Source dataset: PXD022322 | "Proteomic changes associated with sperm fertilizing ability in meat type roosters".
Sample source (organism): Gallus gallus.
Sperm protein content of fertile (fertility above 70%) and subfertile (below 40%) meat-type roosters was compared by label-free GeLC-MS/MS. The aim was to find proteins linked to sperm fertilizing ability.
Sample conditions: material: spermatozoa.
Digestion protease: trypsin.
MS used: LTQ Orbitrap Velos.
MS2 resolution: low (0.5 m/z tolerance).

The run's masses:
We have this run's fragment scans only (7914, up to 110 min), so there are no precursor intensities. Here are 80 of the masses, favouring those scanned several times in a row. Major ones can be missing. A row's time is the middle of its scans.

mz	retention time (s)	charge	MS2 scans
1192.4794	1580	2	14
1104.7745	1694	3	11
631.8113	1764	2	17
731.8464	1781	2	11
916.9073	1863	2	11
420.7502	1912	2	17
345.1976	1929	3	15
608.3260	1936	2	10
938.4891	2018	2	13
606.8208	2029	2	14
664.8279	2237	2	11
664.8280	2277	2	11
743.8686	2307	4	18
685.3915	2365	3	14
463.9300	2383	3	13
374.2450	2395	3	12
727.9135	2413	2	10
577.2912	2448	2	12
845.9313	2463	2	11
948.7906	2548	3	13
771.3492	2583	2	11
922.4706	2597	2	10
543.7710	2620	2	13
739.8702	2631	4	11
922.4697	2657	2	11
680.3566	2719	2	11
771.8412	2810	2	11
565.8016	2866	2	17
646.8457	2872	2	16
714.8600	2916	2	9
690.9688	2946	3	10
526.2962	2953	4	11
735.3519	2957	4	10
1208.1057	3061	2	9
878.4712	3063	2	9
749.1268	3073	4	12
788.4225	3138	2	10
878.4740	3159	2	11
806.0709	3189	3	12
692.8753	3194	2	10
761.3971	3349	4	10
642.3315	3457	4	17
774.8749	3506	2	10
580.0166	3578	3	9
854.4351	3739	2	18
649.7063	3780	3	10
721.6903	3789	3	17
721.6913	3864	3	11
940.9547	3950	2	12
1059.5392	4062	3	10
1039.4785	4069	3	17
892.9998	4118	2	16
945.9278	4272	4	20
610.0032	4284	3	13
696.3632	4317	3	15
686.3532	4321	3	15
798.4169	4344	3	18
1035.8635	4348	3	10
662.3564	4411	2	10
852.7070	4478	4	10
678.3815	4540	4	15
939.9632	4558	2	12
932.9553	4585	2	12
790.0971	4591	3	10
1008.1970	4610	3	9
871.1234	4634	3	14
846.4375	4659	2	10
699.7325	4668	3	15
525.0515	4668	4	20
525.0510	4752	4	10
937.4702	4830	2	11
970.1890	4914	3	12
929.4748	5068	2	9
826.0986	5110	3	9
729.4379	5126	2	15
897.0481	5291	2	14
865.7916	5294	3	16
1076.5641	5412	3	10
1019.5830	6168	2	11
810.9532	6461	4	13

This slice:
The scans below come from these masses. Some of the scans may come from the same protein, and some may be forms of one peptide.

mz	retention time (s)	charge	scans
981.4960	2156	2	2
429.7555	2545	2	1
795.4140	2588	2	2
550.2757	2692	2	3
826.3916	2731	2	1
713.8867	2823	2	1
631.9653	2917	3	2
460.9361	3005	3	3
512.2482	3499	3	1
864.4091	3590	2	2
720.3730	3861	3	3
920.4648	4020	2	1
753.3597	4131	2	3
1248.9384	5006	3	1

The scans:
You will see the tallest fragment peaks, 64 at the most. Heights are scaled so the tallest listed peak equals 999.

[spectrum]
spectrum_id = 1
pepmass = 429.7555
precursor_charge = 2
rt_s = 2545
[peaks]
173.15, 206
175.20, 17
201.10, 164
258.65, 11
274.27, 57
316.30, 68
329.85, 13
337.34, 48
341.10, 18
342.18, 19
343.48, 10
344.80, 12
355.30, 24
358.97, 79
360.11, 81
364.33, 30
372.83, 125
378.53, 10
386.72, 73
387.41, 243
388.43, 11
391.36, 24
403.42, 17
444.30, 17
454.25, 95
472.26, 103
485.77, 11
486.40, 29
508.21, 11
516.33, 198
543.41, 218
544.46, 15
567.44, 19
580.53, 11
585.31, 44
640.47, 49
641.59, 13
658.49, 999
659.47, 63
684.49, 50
Rank 1: SLDGVLVR (0.99)
Annotated peaks: 274.27 is y(2); 387.41 is y(3); 486.40 is y(4); 543.41 is y(5); 658.49 is y(6); 201.10 is b(2); 316.30 is b(3); 472.26 is b(5); 585.31 is b(6); 684.49 is b(7); 640.47 is y(6)-H2O; 355.30 is b(4)-H2O; 454.25 is b(5)-H2O; 173.15 is a(2); 388.43 is y(3) isotope; 544.46 is y(5) isotope; 641.59 is y(6)-H2O isotope; 659.47 is y(6) isotope

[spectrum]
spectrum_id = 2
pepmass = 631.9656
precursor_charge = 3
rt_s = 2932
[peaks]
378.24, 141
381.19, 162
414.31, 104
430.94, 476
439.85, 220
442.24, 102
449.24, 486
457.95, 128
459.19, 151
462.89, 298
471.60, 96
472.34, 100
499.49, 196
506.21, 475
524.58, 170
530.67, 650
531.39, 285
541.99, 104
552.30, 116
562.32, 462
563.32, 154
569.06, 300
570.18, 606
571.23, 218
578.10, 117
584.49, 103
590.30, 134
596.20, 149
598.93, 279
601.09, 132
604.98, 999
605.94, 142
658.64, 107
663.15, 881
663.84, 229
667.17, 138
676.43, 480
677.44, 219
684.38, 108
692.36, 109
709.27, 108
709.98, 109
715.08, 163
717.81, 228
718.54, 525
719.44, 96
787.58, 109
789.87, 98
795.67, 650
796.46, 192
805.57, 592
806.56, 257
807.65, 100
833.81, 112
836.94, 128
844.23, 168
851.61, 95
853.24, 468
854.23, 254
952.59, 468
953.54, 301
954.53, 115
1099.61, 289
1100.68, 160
Rank 1: (ac)-M(ox)DHQPKFFENLSGTGK (0.99)
Annotated peaks: 449.24 is y(5); 562.32 is y(6); 676.43 is y(7); 805.57 is y(8); 952.59 is y(9); 1099.61 is y(10); 663.15 is y(12)++; 853.24 is y(15)++; 442.24 is b(3); 570.18 is b(4); 552.30 is b(4)-H2O; 530.67 is y(14)+++ or b(13)+++; 667.17 is b(5) or b(10)++; 795.67 is y(14)++ or b(13)++; 563.32 is y(6) isotope; 571.23 is b(4) isotope; 677.44 is y(7) isotope; 806.56 is y(8) isotope; 953.54 is y(9) isotope; 1100.68 is y(10) isotope

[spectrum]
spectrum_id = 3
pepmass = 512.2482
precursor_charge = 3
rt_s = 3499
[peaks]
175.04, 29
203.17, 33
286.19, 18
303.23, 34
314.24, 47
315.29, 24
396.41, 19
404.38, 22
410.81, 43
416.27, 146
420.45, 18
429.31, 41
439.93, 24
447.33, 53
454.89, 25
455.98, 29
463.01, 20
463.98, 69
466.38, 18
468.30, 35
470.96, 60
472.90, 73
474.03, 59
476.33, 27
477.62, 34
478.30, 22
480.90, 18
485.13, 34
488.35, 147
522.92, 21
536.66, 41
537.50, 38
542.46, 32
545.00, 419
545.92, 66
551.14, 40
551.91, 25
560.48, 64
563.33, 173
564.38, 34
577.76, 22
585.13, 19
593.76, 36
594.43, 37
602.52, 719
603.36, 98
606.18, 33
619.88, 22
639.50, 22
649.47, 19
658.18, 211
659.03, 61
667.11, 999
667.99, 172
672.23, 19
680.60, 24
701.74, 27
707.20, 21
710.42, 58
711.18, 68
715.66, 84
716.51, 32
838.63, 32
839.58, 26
Rank 1: DSEDIHQFFLQR (0.99)
Annotated peaks: 303.23 is y(2); 416.27 is y(3); 563.33 is y(4); 488.35 is y(7)++; 545.00 is y(8)++; 602.52 is y(9)++; 667.11 is y(10)++; 203.17 is b(2); 658.18 is y(10)-H2O++ or y(10)-NH3++; 564.38 is y(4) isotope

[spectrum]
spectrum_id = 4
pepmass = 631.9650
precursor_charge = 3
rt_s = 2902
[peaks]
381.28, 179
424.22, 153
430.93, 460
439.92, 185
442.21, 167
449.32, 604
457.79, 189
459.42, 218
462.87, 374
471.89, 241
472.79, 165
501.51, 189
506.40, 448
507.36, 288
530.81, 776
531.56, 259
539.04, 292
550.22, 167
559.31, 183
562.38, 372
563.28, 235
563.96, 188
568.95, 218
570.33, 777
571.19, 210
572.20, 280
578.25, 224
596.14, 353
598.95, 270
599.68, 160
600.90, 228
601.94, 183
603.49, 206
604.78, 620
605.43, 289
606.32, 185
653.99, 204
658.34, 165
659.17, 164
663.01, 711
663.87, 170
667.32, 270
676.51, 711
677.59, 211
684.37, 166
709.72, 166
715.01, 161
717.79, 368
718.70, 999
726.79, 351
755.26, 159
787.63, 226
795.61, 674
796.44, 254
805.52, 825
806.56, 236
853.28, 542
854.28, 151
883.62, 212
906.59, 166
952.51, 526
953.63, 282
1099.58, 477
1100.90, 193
Same precursor as scan 2. Recurring here: scan 2's y(5), y(6), y(7), y(8), y(9), y(10), y(12)++ and y(15)++.
Rank 1: (ac)-M(ox)DHQPKFFENLSGTGK (0.99)
Annotated peaks: 449.32 is y(5); 562.38 is y(6); 676.51 is y(7); 805.52 is y(8); 952.51 is y(9); 1099.58 is y(10); 663.01 is y(12)++; 726.79 is y(13)++; 853.28 is y(15)++; 442.21 is b(3); 570.33 is b(4); 667.32 is b(5); 471.89 is b(7)++; 424.22 is b(3)-H2O; 530.81 is y(14)+++ or b(13)+++; 795.61 is y(14)++ or b(13)++; 571.19 is b(4) isotope; 677.59 is y(7) isotope; 806.56 is y(8) isotope; 953.63 is y(9) isotope

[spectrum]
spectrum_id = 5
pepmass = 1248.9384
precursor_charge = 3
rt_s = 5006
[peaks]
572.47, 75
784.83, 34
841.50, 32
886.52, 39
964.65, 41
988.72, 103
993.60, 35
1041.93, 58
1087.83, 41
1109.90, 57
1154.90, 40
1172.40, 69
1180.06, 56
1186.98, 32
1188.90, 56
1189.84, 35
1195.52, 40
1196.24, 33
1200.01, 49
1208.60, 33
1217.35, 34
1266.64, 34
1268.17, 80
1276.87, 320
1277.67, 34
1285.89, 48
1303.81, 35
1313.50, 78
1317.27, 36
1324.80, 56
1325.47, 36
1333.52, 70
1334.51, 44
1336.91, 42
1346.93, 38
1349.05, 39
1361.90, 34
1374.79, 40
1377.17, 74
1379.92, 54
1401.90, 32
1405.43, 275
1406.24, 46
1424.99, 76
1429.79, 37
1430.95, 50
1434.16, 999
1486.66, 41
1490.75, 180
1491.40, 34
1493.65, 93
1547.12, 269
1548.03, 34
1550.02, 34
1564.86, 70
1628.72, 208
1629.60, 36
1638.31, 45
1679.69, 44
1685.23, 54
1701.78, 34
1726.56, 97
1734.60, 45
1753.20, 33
Rank 1: EC(cam)SIYLIGGSIPEEDGGKLYNTC(cam)TVFGPDGAILAK (0.99)
Annotated peaks: 572.47 is y(6); 841.50 is y(9); 988.72 is y(10); 1087.83 is y(11); 1188.90 is y(12); 1041.93 is y(20)++; 1276.87 is y(24)++; 1333.52 is y(25)++; 1405.43 is y(27)++; 1434.16 is y(28)++; 1547.12 is y(30)++; 1628.72 is y(31)++; 1685.23 is y(32)++; 993.60 is b(9); 1189.84 is y(12) isotope

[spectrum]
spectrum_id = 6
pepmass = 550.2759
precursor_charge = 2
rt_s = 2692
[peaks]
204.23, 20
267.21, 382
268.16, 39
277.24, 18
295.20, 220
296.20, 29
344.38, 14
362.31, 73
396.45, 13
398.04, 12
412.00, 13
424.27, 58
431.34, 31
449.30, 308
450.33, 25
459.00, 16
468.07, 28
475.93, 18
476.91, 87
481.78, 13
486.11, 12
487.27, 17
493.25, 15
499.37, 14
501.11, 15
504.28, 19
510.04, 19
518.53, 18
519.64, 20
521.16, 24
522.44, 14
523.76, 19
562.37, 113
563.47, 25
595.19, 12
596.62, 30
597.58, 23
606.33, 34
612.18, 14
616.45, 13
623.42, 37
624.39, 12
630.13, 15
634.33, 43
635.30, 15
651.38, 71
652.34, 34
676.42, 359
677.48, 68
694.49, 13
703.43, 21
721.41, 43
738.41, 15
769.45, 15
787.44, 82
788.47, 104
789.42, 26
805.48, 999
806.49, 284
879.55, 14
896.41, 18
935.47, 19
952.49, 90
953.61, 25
Relative to scan 4, the neutral mass is about 794.34 Da lighter. The peaks in common include that scan's y(5), y(6), y(7), y(8) and y(9).
Rank 1: FFENLSGTGK (0.99)
Annotated peaks: 204.23 is y(2); 362.31 is y(4); 449.30 is y(5); 562.37 is y(6); 676.42 is y(7); 805.48 is y(8); 952.49 is y(9); 476.91 is y(9)++; 295.20 is b(2); 424.27 is b(3); 651.38 is b(5); 431.34 is y(5)-H2O; 787.44 is y(8)-H2O; 788.47 is y(8)-NH3; 521.16 is b(4)-NH3; 634.33 is b(5)-NH3; 721.41 is b(6)-NH3; 267.21 is a(2); 623.42 is a(5); 450.33 is y(5) isotope; 563.47 is y(6) isotope; 635.30 is b(5)-NH3 isotope; 652.34 is b(5) isotope; 677.48 is y(7) isotope; 789.42 is y(8)-NH3 isotope; 806.49 is y(8) isotope

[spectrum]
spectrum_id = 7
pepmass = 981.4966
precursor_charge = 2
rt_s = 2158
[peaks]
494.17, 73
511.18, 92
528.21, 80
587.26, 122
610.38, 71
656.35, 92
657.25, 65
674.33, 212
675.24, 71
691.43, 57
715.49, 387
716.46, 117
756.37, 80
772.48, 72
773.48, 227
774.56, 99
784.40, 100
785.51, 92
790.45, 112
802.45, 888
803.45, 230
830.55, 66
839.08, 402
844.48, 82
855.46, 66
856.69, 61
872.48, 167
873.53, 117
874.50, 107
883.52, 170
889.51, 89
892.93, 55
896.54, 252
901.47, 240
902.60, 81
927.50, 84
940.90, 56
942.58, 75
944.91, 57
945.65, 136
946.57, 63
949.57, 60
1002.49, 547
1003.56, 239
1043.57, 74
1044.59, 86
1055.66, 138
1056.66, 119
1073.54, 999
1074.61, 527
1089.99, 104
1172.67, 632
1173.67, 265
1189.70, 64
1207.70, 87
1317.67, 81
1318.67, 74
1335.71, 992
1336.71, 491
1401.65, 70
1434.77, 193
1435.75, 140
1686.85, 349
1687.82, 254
Rank 1: AVDNQVYVATVSPARDEK (0.99)
Annotated peaks: 715.49 is y(6); 802.45 is y(7); 901.47 is y(8); 1002.49 is y(9); 1073.54 is y(10); 1172.67 is y(11); 1335.71 is y(12); 1434.77 is y(13); 839.08 is y(15)++; 896.54 is y(16)++; 528.21 is b(5); 790.45 is b(7); 889.51 is b(8); 1686.85 is b(16); 784.40 is y(7)-H2O; 883.52 is y(8)-H2O; 1055.66 is y(10)-H2O; 1317.67 is y(12)-H2O; 511.18 is b(5)-NH3; 610.38 is b(6)-NH3; 772.48 is b(7)-H2O; 872.48 is b(8)-NH3; 942.58 is b(9)-H2O; 1043.57 is b(10)-H2O; 1044.59 is b(10)-NH3; 716.46 is y(6) isotope; 803.45 is y(7) isotope; 873.53 is b(8)-NH3 isotope; 902.60 is y(8) isotope; 1003.56 is y(9) isotope; 1074.61 is y(10) isotope; 1173.67 is y(11) isotope; 1336.71 is y(12) isotope; 1435.75 is y(13) isotope; 1687.82 is b(16) isotope

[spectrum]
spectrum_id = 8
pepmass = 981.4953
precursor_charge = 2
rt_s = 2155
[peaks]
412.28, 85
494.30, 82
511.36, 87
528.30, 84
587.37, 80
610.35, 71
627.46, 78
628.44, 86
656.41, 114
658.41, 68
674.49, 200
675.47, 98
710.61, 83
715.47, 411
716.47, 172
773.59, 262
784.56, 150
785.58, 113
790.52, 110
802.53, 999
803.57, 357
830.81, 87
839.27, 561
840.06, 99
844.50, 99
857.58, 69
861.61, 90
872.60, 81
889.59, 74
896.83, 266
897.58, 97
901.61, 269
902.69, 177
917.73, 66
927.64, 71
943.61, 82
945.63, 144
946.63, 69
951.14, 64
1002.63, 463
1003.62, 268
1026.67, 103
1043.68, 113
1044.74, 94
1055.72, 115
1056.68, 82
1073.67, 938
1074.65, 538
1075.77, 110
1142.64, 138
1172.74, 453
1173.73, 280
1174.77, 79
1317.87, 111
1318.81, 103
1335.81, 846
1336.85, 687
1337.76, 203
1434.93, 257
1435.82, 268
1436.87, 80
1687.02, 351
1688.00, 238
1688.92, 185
Same precursor as scan 7 and at about the same time. Shared peaks include that scan's y(8), y(9), y(10), y(11), y(12), y(13), y(15)++ and y(16)++.
Rank 1: AVDNQVYVATVSPARDEK (0.99)
Annotated peaks: 715.47 is y(6); 802.53 is y(7); 901.61 is y(8); 1002.63 is y(9); 1073.67 is y(10); 1172.74 is y(11); 1335.81 is y(12); 1434.93 is y(13); 839.27 is y(15)++; 896.83 is y(16)++; 528.30 is b(5); 627.46 is b(6); 790.52 is b(7); 889.59 is b(8); 1687.02 is b(16); 784.56 is y(7)-H2O; 1055.72 is y(10)-H2O; 1317.87 is y(12)-H2O; 511.36 is b(5)-NH3; 610.35 is b(6)-NH3; 872.60 is b(8)-NH3; 943.61 is b(9)-NH3; 1043.68 is b(10)-H2O; 1142.64 is b(11)-H2O; 861.61 is a(8); 716.47 is y(6) isotope; 803.57 is y(7) isotope; 902.69 is y(8) isotope; 1003.62 is y(9) isotope; 1044.74 is b(10)-H2O isotope; 1074.65 is y(10) isotope; 1173.73 is y(11) isotope; 1336.85 is y(12) isotope; 1435.82 is y(13) isotope; 1688.00 is b(16) isotope

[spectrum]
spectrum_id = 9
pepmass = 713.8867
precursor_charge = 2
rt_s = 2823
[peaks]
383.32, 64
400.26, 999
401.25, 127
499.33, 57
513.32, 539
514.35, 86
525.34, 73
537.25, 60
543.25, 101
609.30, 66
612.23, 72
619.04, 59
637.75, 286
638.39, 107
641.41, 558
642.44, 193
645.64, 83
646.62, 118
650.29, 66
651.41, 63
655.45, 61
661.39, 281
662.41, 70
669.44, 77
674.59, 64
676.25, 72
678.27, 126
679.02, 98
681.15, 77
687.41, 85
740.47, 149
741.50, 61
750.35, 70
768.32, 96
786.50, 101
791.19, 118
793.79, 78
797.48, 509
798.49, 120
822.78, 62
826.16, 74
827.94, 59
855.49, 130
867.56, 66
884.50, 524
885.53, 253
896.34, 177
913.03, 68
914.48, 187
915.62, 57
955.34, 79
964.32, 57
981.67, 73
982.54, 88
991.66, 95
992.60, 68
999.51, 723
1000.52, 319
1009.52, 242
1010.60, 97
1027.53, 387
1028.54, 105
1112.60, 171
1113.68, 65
Rank 1: LGGSIDSGVQLPQR (0.99)
Annotated peaks: 400.26 is y(3); 513.32 is y(4); 641.41 is y(5); 740.47 is y(6); 797.48 is y(7); 884.50 is y(8); 999.51 is y(9); 1112.60 is y(10); 543.25 is b(6); 687.41 is b(8); 786.50 is b(9); 914.48 is b(10); 1027.53 is b(11); 867.56 is y(8)-NH3; 982.54 is y(9)-NH3; 525.34 is b(6)-H2O; 612.23 is b(7)-H2O; 669.44 is b(8)-H2O; 768.32 is b(9)-H2O; 1009.52 is b(11)-H2O; 401.25 is y(3) isotope; 514.35 is y(4) isotope; 642.44 is y(5) isotope; 741.50 is y(6) isotope; 798.49 is y(7) isotope; 885.53 is y(8) isotope; 915.62 is b(10) isotope; 1000.52 is y(9) isotope; 1010.60 is b(11)-H2O isotope; 1028.54 is b(11) isotope; 1113.68 is y(10) isotope

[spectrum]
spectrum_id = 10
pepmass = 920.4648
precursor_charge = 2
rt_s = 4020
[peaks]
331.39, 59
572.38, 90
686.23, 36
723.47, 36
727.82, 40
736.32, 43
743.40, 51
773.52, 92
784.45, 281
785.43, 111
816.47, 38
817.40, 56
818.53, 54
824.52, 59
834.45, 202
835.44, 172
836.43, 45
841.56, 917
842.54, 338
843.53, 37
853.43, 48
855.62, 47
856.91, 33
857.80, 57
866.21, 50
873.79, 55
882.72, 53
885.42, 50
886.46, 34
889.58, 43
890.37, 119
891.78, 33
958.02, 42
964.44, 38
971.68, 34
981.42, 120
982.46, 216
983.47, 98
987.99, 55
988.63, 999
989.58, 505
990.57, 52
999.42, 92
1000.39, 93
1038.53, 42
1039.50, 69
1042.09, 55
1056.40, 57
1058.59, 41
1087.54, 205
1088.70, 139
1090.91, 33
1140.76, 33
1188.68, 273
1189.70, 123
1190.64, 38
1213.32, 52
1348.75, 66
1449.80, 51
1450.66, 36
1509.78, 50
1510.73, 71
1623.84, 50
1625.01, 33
Against scan 5, this peptide measures about 1904.88 Da lighter. Shared peaks include scan 5's y(6), y(9), y(10), y(11) and y(12).
Rank 1: LYNTC(cam)TVFGPDGAILAK (0.99)
Annotated peaks: 331.39 is y(3); 572.38 is y(6); 784.45 is y(8); 841.56 is y(9); 988.63 is y(10); 1087.54 is y(11); 1188.68 is y(12); 1348.75 is y(13); 1449.80 is y(14); 999.42 is b(8); 1056.40 is b(9); 1509.78 is b(14); 773.52 is y(15)-H2O++; 736.32 is b(6)-NH3; 834.45 is b(7)-H2O; 981.42 is b(8)-H2O; 982.46 is b(8)-NH3; 1038.53 is b(9)-H2O; 1039.50 is b(9)-NH3; 785.43 is y(8) isotope; 842.54 is y(9) isotope; 983.47 is b(8)-NH3 isotope; 989.58 is y(10) isotope; 1088.70 is y(11) isotope; 1189.70 is y(12) isotope; 1450.66 is y(14) isotope

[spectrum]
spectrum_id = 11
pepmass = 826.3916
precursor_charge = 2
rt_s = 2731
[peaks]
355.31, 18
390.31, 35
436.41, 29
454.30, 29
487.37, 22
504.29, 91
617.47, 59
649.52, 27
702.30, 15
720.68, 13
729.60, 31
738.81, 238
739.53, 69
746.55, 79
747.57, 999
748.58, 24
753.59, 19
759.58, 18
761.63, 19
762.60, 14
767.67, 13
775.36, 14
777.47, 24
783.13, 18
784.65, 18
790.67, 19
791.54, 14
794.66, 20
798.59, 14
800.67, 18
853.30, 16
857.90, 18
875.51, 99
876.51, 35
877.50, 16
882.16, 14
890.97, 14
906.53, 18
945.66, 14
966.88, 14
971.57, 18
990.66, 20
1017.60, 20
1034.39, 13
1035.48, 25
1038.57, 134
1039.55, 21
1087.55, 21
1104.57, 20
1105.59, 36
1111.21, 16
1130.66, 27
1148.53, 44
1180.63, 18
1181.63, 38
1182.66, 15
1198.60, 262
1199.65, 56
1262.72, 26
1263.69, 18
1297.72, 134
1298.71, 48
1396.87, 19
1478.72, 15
Rank 1: SAPVVC(cam)YEELNSQR (0.99)
Annotated peaks: 390.31 is y(3); 504.29 is y(4); 617.47 is y(5); 746.55 is y(6); 875.51 is y(7); 1038.57 is y(8); 1198.60 is y(9); 1297.72 is y(10); 649.52 is y(10)++; 747.57 is y(12)++; 454.30 is b(5); 777.47 is b(7); 1035.48 is b(9); 1148.53 is b(10); 1262.72 is b(11); 487.37 is y(4)-NH3; 729.60 is y(6)-NH3; 1181.63 is y(9)-NH3; 436.41 is b(5)-H2O; 1017.60 is b(9)-H2O; 1130.66 is b(10)-H2O; 738.81 is y(12)-H2O++ or y(12)-NH3++; 876.51 is y(7) isotope; 1039.55 is y(8) isotope; 1182.66 is y(9)-NH3 isotope; 1199.65 is y(9) isotope; 1263.69 is b(11) isotope; 1298.71 is y(10) isotope

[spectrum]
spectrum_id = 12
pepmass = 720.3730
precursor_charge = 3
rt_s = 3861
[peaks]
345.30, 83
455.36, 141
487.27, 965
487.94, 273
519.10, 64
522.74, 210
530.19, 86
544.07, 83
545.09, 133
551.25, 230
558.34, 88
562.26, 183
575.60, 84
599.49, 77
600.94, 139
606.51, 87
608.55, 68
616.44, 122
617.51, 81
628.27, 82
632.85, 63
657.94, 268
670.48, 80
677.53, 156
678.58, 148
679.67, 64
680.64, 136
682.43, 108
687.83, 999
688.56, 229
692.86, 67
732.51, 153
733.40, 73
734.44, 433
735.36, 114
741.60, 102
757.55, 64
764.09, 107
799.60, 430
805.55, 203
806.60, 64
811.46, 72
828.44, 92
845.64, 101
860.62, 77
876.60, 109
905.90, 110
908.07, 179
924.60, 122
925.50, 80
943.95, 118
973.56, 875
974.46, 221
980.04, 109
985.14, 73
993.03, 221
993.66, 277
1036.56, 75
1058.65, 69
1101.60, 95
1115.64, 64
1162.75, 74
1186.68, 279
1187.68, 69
Rank 1: SNFNVAVLNVGAPAAGM(ox)NAAVR (0.99)
Annotated peaks: 345.30 is y(3); 677.53 is y(6); 734.44 is y(7); 805.55 is y(8); 876.60 is y(9); 973.56 is y(10); 487.27 is y(10)++; 522.74 is y(11)++; 1101.60 is y(12); 551.25 is y(12)++; 600.94 is y(13)++; 657.94 is y(14)++; 764.09 is y(16)++; 799.60 is y(17)++; 1036.56 is y(21)++; 562.26 is b(5); 732.51 is b(7); 845.64 is b(8); 1058.65 is b(10); 1115.64 is b(11); 558.34 is b(11)++; 1186.68 is b(12); 908.07 is b(19)++; 943.95 is b(20)++; 993.03 is b(21)++; 616.44 is b(6)-NH3; 828.44 is b(8)-NH3; 733.40 is b(7) isotope; 735.36 is y(7) isotope; 974.46 is y(10) isotope; 1187.68 is b(12) isotope

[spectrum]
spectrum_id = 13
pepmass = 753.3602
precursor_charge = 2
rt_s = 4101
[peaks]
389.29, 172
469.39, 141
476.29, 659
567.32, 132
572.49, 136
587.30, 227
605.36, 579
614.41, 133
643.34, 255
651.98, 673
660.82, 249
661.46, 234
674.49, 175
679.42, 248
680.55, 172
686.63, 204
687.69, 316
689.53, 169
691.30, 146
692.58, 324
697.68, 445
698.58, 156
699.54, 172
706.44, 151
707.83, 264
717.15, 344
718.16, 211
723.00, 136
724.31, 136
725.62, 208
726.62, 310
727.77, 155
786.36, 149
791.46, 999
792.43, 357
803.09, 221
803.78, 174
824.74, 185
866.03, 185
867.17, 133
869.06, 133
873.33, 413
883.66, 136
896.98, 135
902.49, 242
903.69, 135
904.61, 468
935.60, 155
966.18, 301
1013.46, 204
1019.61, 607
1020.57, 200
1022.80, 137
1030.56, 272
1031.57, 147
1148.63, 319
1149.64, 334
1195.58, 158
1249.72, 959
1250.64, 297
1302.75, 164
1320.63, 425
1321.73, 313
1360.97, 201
Rank 1: NAATEDLWESLEK (0.99)
Annotated peaks: 389.29 is y(3); 476.29 is y(4); 605.36 is y(5); 791.46 is y(6); 904.61 is y(7); 1019.61 is y(8); 1148.63 is y(9); 1249.72 is y(10); 1320.63 is y(11); 1030.56 is b(9); 1013.46 is b(9)-NH3; 792.43 is y(6) isotope; 1020.57 is y(8) isotope; 1031.57 is b(9) isotope; 1250.64 is y(10) isotope; 1321.73 is y(11) isotope

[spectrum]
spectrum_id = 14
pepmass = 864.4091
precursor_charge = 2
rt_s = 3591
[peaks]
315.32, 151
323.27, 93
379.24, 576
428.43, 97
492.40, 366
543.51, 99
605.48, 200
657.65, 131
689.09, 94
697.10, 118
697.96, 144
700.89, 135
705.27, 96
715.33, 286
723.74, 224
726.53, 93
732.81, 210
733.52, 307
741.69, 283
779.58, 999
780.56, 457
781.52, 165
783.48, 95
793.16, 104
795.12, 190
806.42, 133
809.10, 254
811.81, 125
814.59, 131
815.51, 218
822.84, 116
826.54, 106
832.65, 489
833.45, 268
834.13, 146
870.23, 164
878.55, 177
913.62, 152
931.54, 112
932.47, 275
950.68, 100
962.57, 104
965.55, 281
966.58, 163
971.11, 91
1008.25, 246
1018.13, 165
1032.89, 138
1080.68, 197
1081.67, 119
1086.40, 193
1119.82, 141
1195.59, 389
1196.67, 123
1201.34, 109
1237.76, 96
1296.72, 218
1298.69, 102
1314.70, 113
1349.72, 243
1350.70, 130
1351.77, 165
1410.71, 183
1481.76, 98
Rank 1: VFANTDDSVC(pam)LLGM(ox)R (0.90)
Annotated peaks: 379.24 is y(3); 492.40 is y(4); 605.48 is y(5); 779.58 is y(6); 878.55 is y(7); 965.55 is y(8); 1080.68 is y(9); 1195.59 is y(10); 1296.72 is y(11); 1410.71 is y(12); 1481.76 is y(13); 741.69 is y(13)++; 1349.72 is b(12); 931.54 is b(9)-H2O; 932.47 is b(9)-NH3; 780.56 is y(6) isotope; 966.58 is y(8) isotope; 1081.67 is y(9) isotope; 1196.67 is y(10) isotope; 1350.70 is b(12) isotope

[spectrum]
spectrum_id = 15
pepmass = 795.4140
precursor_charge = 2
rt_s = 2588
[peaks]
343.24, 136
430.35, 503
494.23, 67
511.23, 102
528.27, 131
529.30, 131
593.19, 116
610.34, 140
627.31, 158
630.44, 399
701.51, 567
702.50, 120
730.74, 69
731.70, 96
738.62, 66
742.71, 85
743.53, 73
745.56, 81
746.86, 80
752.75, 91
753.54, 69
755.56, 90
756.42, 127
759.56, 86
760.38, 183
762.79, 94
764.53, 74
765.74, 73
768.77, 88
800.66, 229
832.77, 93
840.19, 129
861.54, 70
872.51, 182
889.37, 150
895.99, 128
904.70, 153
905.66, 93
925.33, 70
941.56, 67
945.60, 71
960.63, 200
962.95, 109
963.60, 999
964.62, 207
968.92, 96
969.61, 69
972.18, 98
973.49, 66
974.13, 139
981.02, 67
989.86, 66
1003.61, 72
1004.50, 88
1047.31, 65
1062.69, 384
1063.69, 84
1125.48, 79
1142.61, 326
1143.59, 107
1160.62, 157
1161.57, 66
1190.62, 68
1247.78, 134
Compared with scan 8, the neutral mass is about 372.16 Da lighter. Recurring here: that scan's b(5), b(6) and b(8). Shifted by that mass: that scan's y(6) to 343.24 (y(3) here), y(7) to 430.35 (y(4) here), y(9) to 630.44 (y(6) here), y(10) to 701.51 (y(7) here), y(11) to 800.66 (y(8) here).
Rank 1: AVDNQVYVATVSPAR (0.99)
Annotated peaks: 343.24 is y(3); 430.35 is y(4); 630.44 is y(6); 701.51 is y(7); 800.66 is y(8); 963.60 is y(9); 1062.69 is y(10); 1190.62 is y(11); 528.27 is b(5); 627.31 is b(6); 889.37 is b(8); 960.63 is b(9); 1160.62 is b(11); 1247.78 is b(12); 945.60 is y(9)-H2O; 511.23 is b(5)-NH3; 610.34 is b(6)-NH3; 872.51 is b(8)-NH3; 1142.61 is b(11)-H2O; 861.54 is a(8); 702.50 is y(7) isotope; 964.62 is y(9) isotope; 1063.69 is y(10) isotope; 1161.57 is b(11) isotope

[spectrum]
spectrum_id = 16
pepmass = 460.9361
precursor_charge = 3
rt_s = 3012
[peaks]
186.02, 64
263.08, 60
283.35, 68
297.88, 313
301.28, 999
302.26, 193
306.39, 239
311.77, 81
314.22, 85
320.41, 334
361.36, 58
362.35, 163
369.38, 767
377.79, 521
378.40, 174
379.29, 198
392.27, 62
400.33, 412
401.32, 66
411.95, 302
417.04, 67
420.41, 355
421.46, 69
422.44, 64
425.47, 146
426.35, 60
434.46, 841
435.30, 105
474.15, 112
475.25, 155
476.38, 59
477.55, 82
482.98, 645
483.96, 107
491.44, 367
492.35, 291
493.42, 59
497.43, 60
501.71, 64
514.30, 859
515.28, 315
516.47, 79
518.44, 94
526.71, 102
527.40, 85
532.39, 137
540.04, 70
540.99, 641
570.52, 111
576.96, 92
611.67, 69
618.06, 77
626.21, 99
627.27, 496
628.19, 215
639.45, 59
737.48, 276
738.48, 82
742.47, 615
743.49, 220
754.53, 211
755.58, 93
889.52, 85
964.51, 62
Rank 1: KIHLFDINVPGK (0.99)
Annotated peaks: 301.28 is y(3); 400.33 is y(4); 514.30 is y(5); 314.22 is y(6)++; 742.47 is y(7); 889.52 is y(8); 501.71 is y(9)++; 570.52 is y(10)++; 379.29 is b(3); 639.45 is b(5); 320.41 is b(5)++; 754.53 is b(6); 377.79 is b(6)++; 434.46 is b(7)++; 491.44 is b(8)++; 540.99 is b(9)++; 361.36 is b(3)-H2O; 362.35 is b(3)-NH3; 737.48 is b(6)-NH3; 425.47 is b(7)-H2O++; 627.27 is y(11)++ or y(6); 401.32 is y(4) isotope; 515.28 is y(5) isotope; 738.48 is b(6)-NH3 isotope; 743.49 is y(7) isotope; 755.58 is b(6) isotope

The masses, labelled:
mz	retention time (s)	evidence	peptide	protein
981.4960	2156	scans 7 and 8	AVDNQVYVATVSPARDEK	NIT2
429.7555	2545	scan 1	SLDGVLVR	NPEPPS
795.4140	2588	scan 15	AVDNQVYVATVSPAR	NIT2
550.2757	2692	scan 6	FFENLSGTGK	PFKP
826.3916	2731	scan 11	SAPVVC(cam)YEELNSQR	ADAM32
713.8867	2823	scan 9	LGGSIDSGVQLPQR	ADAM32
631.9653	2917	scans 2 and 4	(ac)-M(ox)DHQPKFFENLSGTGK	PFKP
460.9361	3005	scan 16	KIHLFDINVPGK	NIT2
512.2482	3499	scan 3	DSEDIHQFFLQR	NPEPPS
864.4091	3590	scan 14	VFANTDDSVC(pam)LLGM(ox)R	PFKP
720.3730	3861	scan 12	SNFNVAVLNVGAPAAGM(ox)NAAVR	PFKP
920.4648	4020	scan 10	LYNTC(cam)TVFGPDGAILAK	NIT2
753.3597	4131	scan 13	NAATEDLWESLEK	NPEPPS
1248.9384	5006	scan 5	EC(cam)SIYLIGGSIPEEDGGKLYNTC(cam)TVFGPDGAILAK	NIT2

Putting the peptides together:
- Scans 1, 3 and 13: 3 peptides of Aminopeptidase (NPEPPS, A0A8V0ZZ05). These scans cover residues 216-223, 428-440 and 857-868 of its 951 residues.
- Scans 2, 4, 6, 12 and 14: 4 peptides of ATP-dependent 6-phosphofructokinase (PFKP, A0A8V0XHN0). These scans cover residues 1-16, 400-421 and 752-766 of its 835 residues.
- Scans 5, 7, 8, 10, 15 and 16: 5 peptides of omega-amidase (NIT2, A0A8V0XVD3). These scans cover residues 88-122, 125-136 and 209-226 of its 288 residues.
- Scans 9 and 11: 2 peptides of ADAM metallopeptidase domain 32 (ADAM32, A0A8V0YW20). These scans cover residues 505-518 and 652-665 of its 715 residues.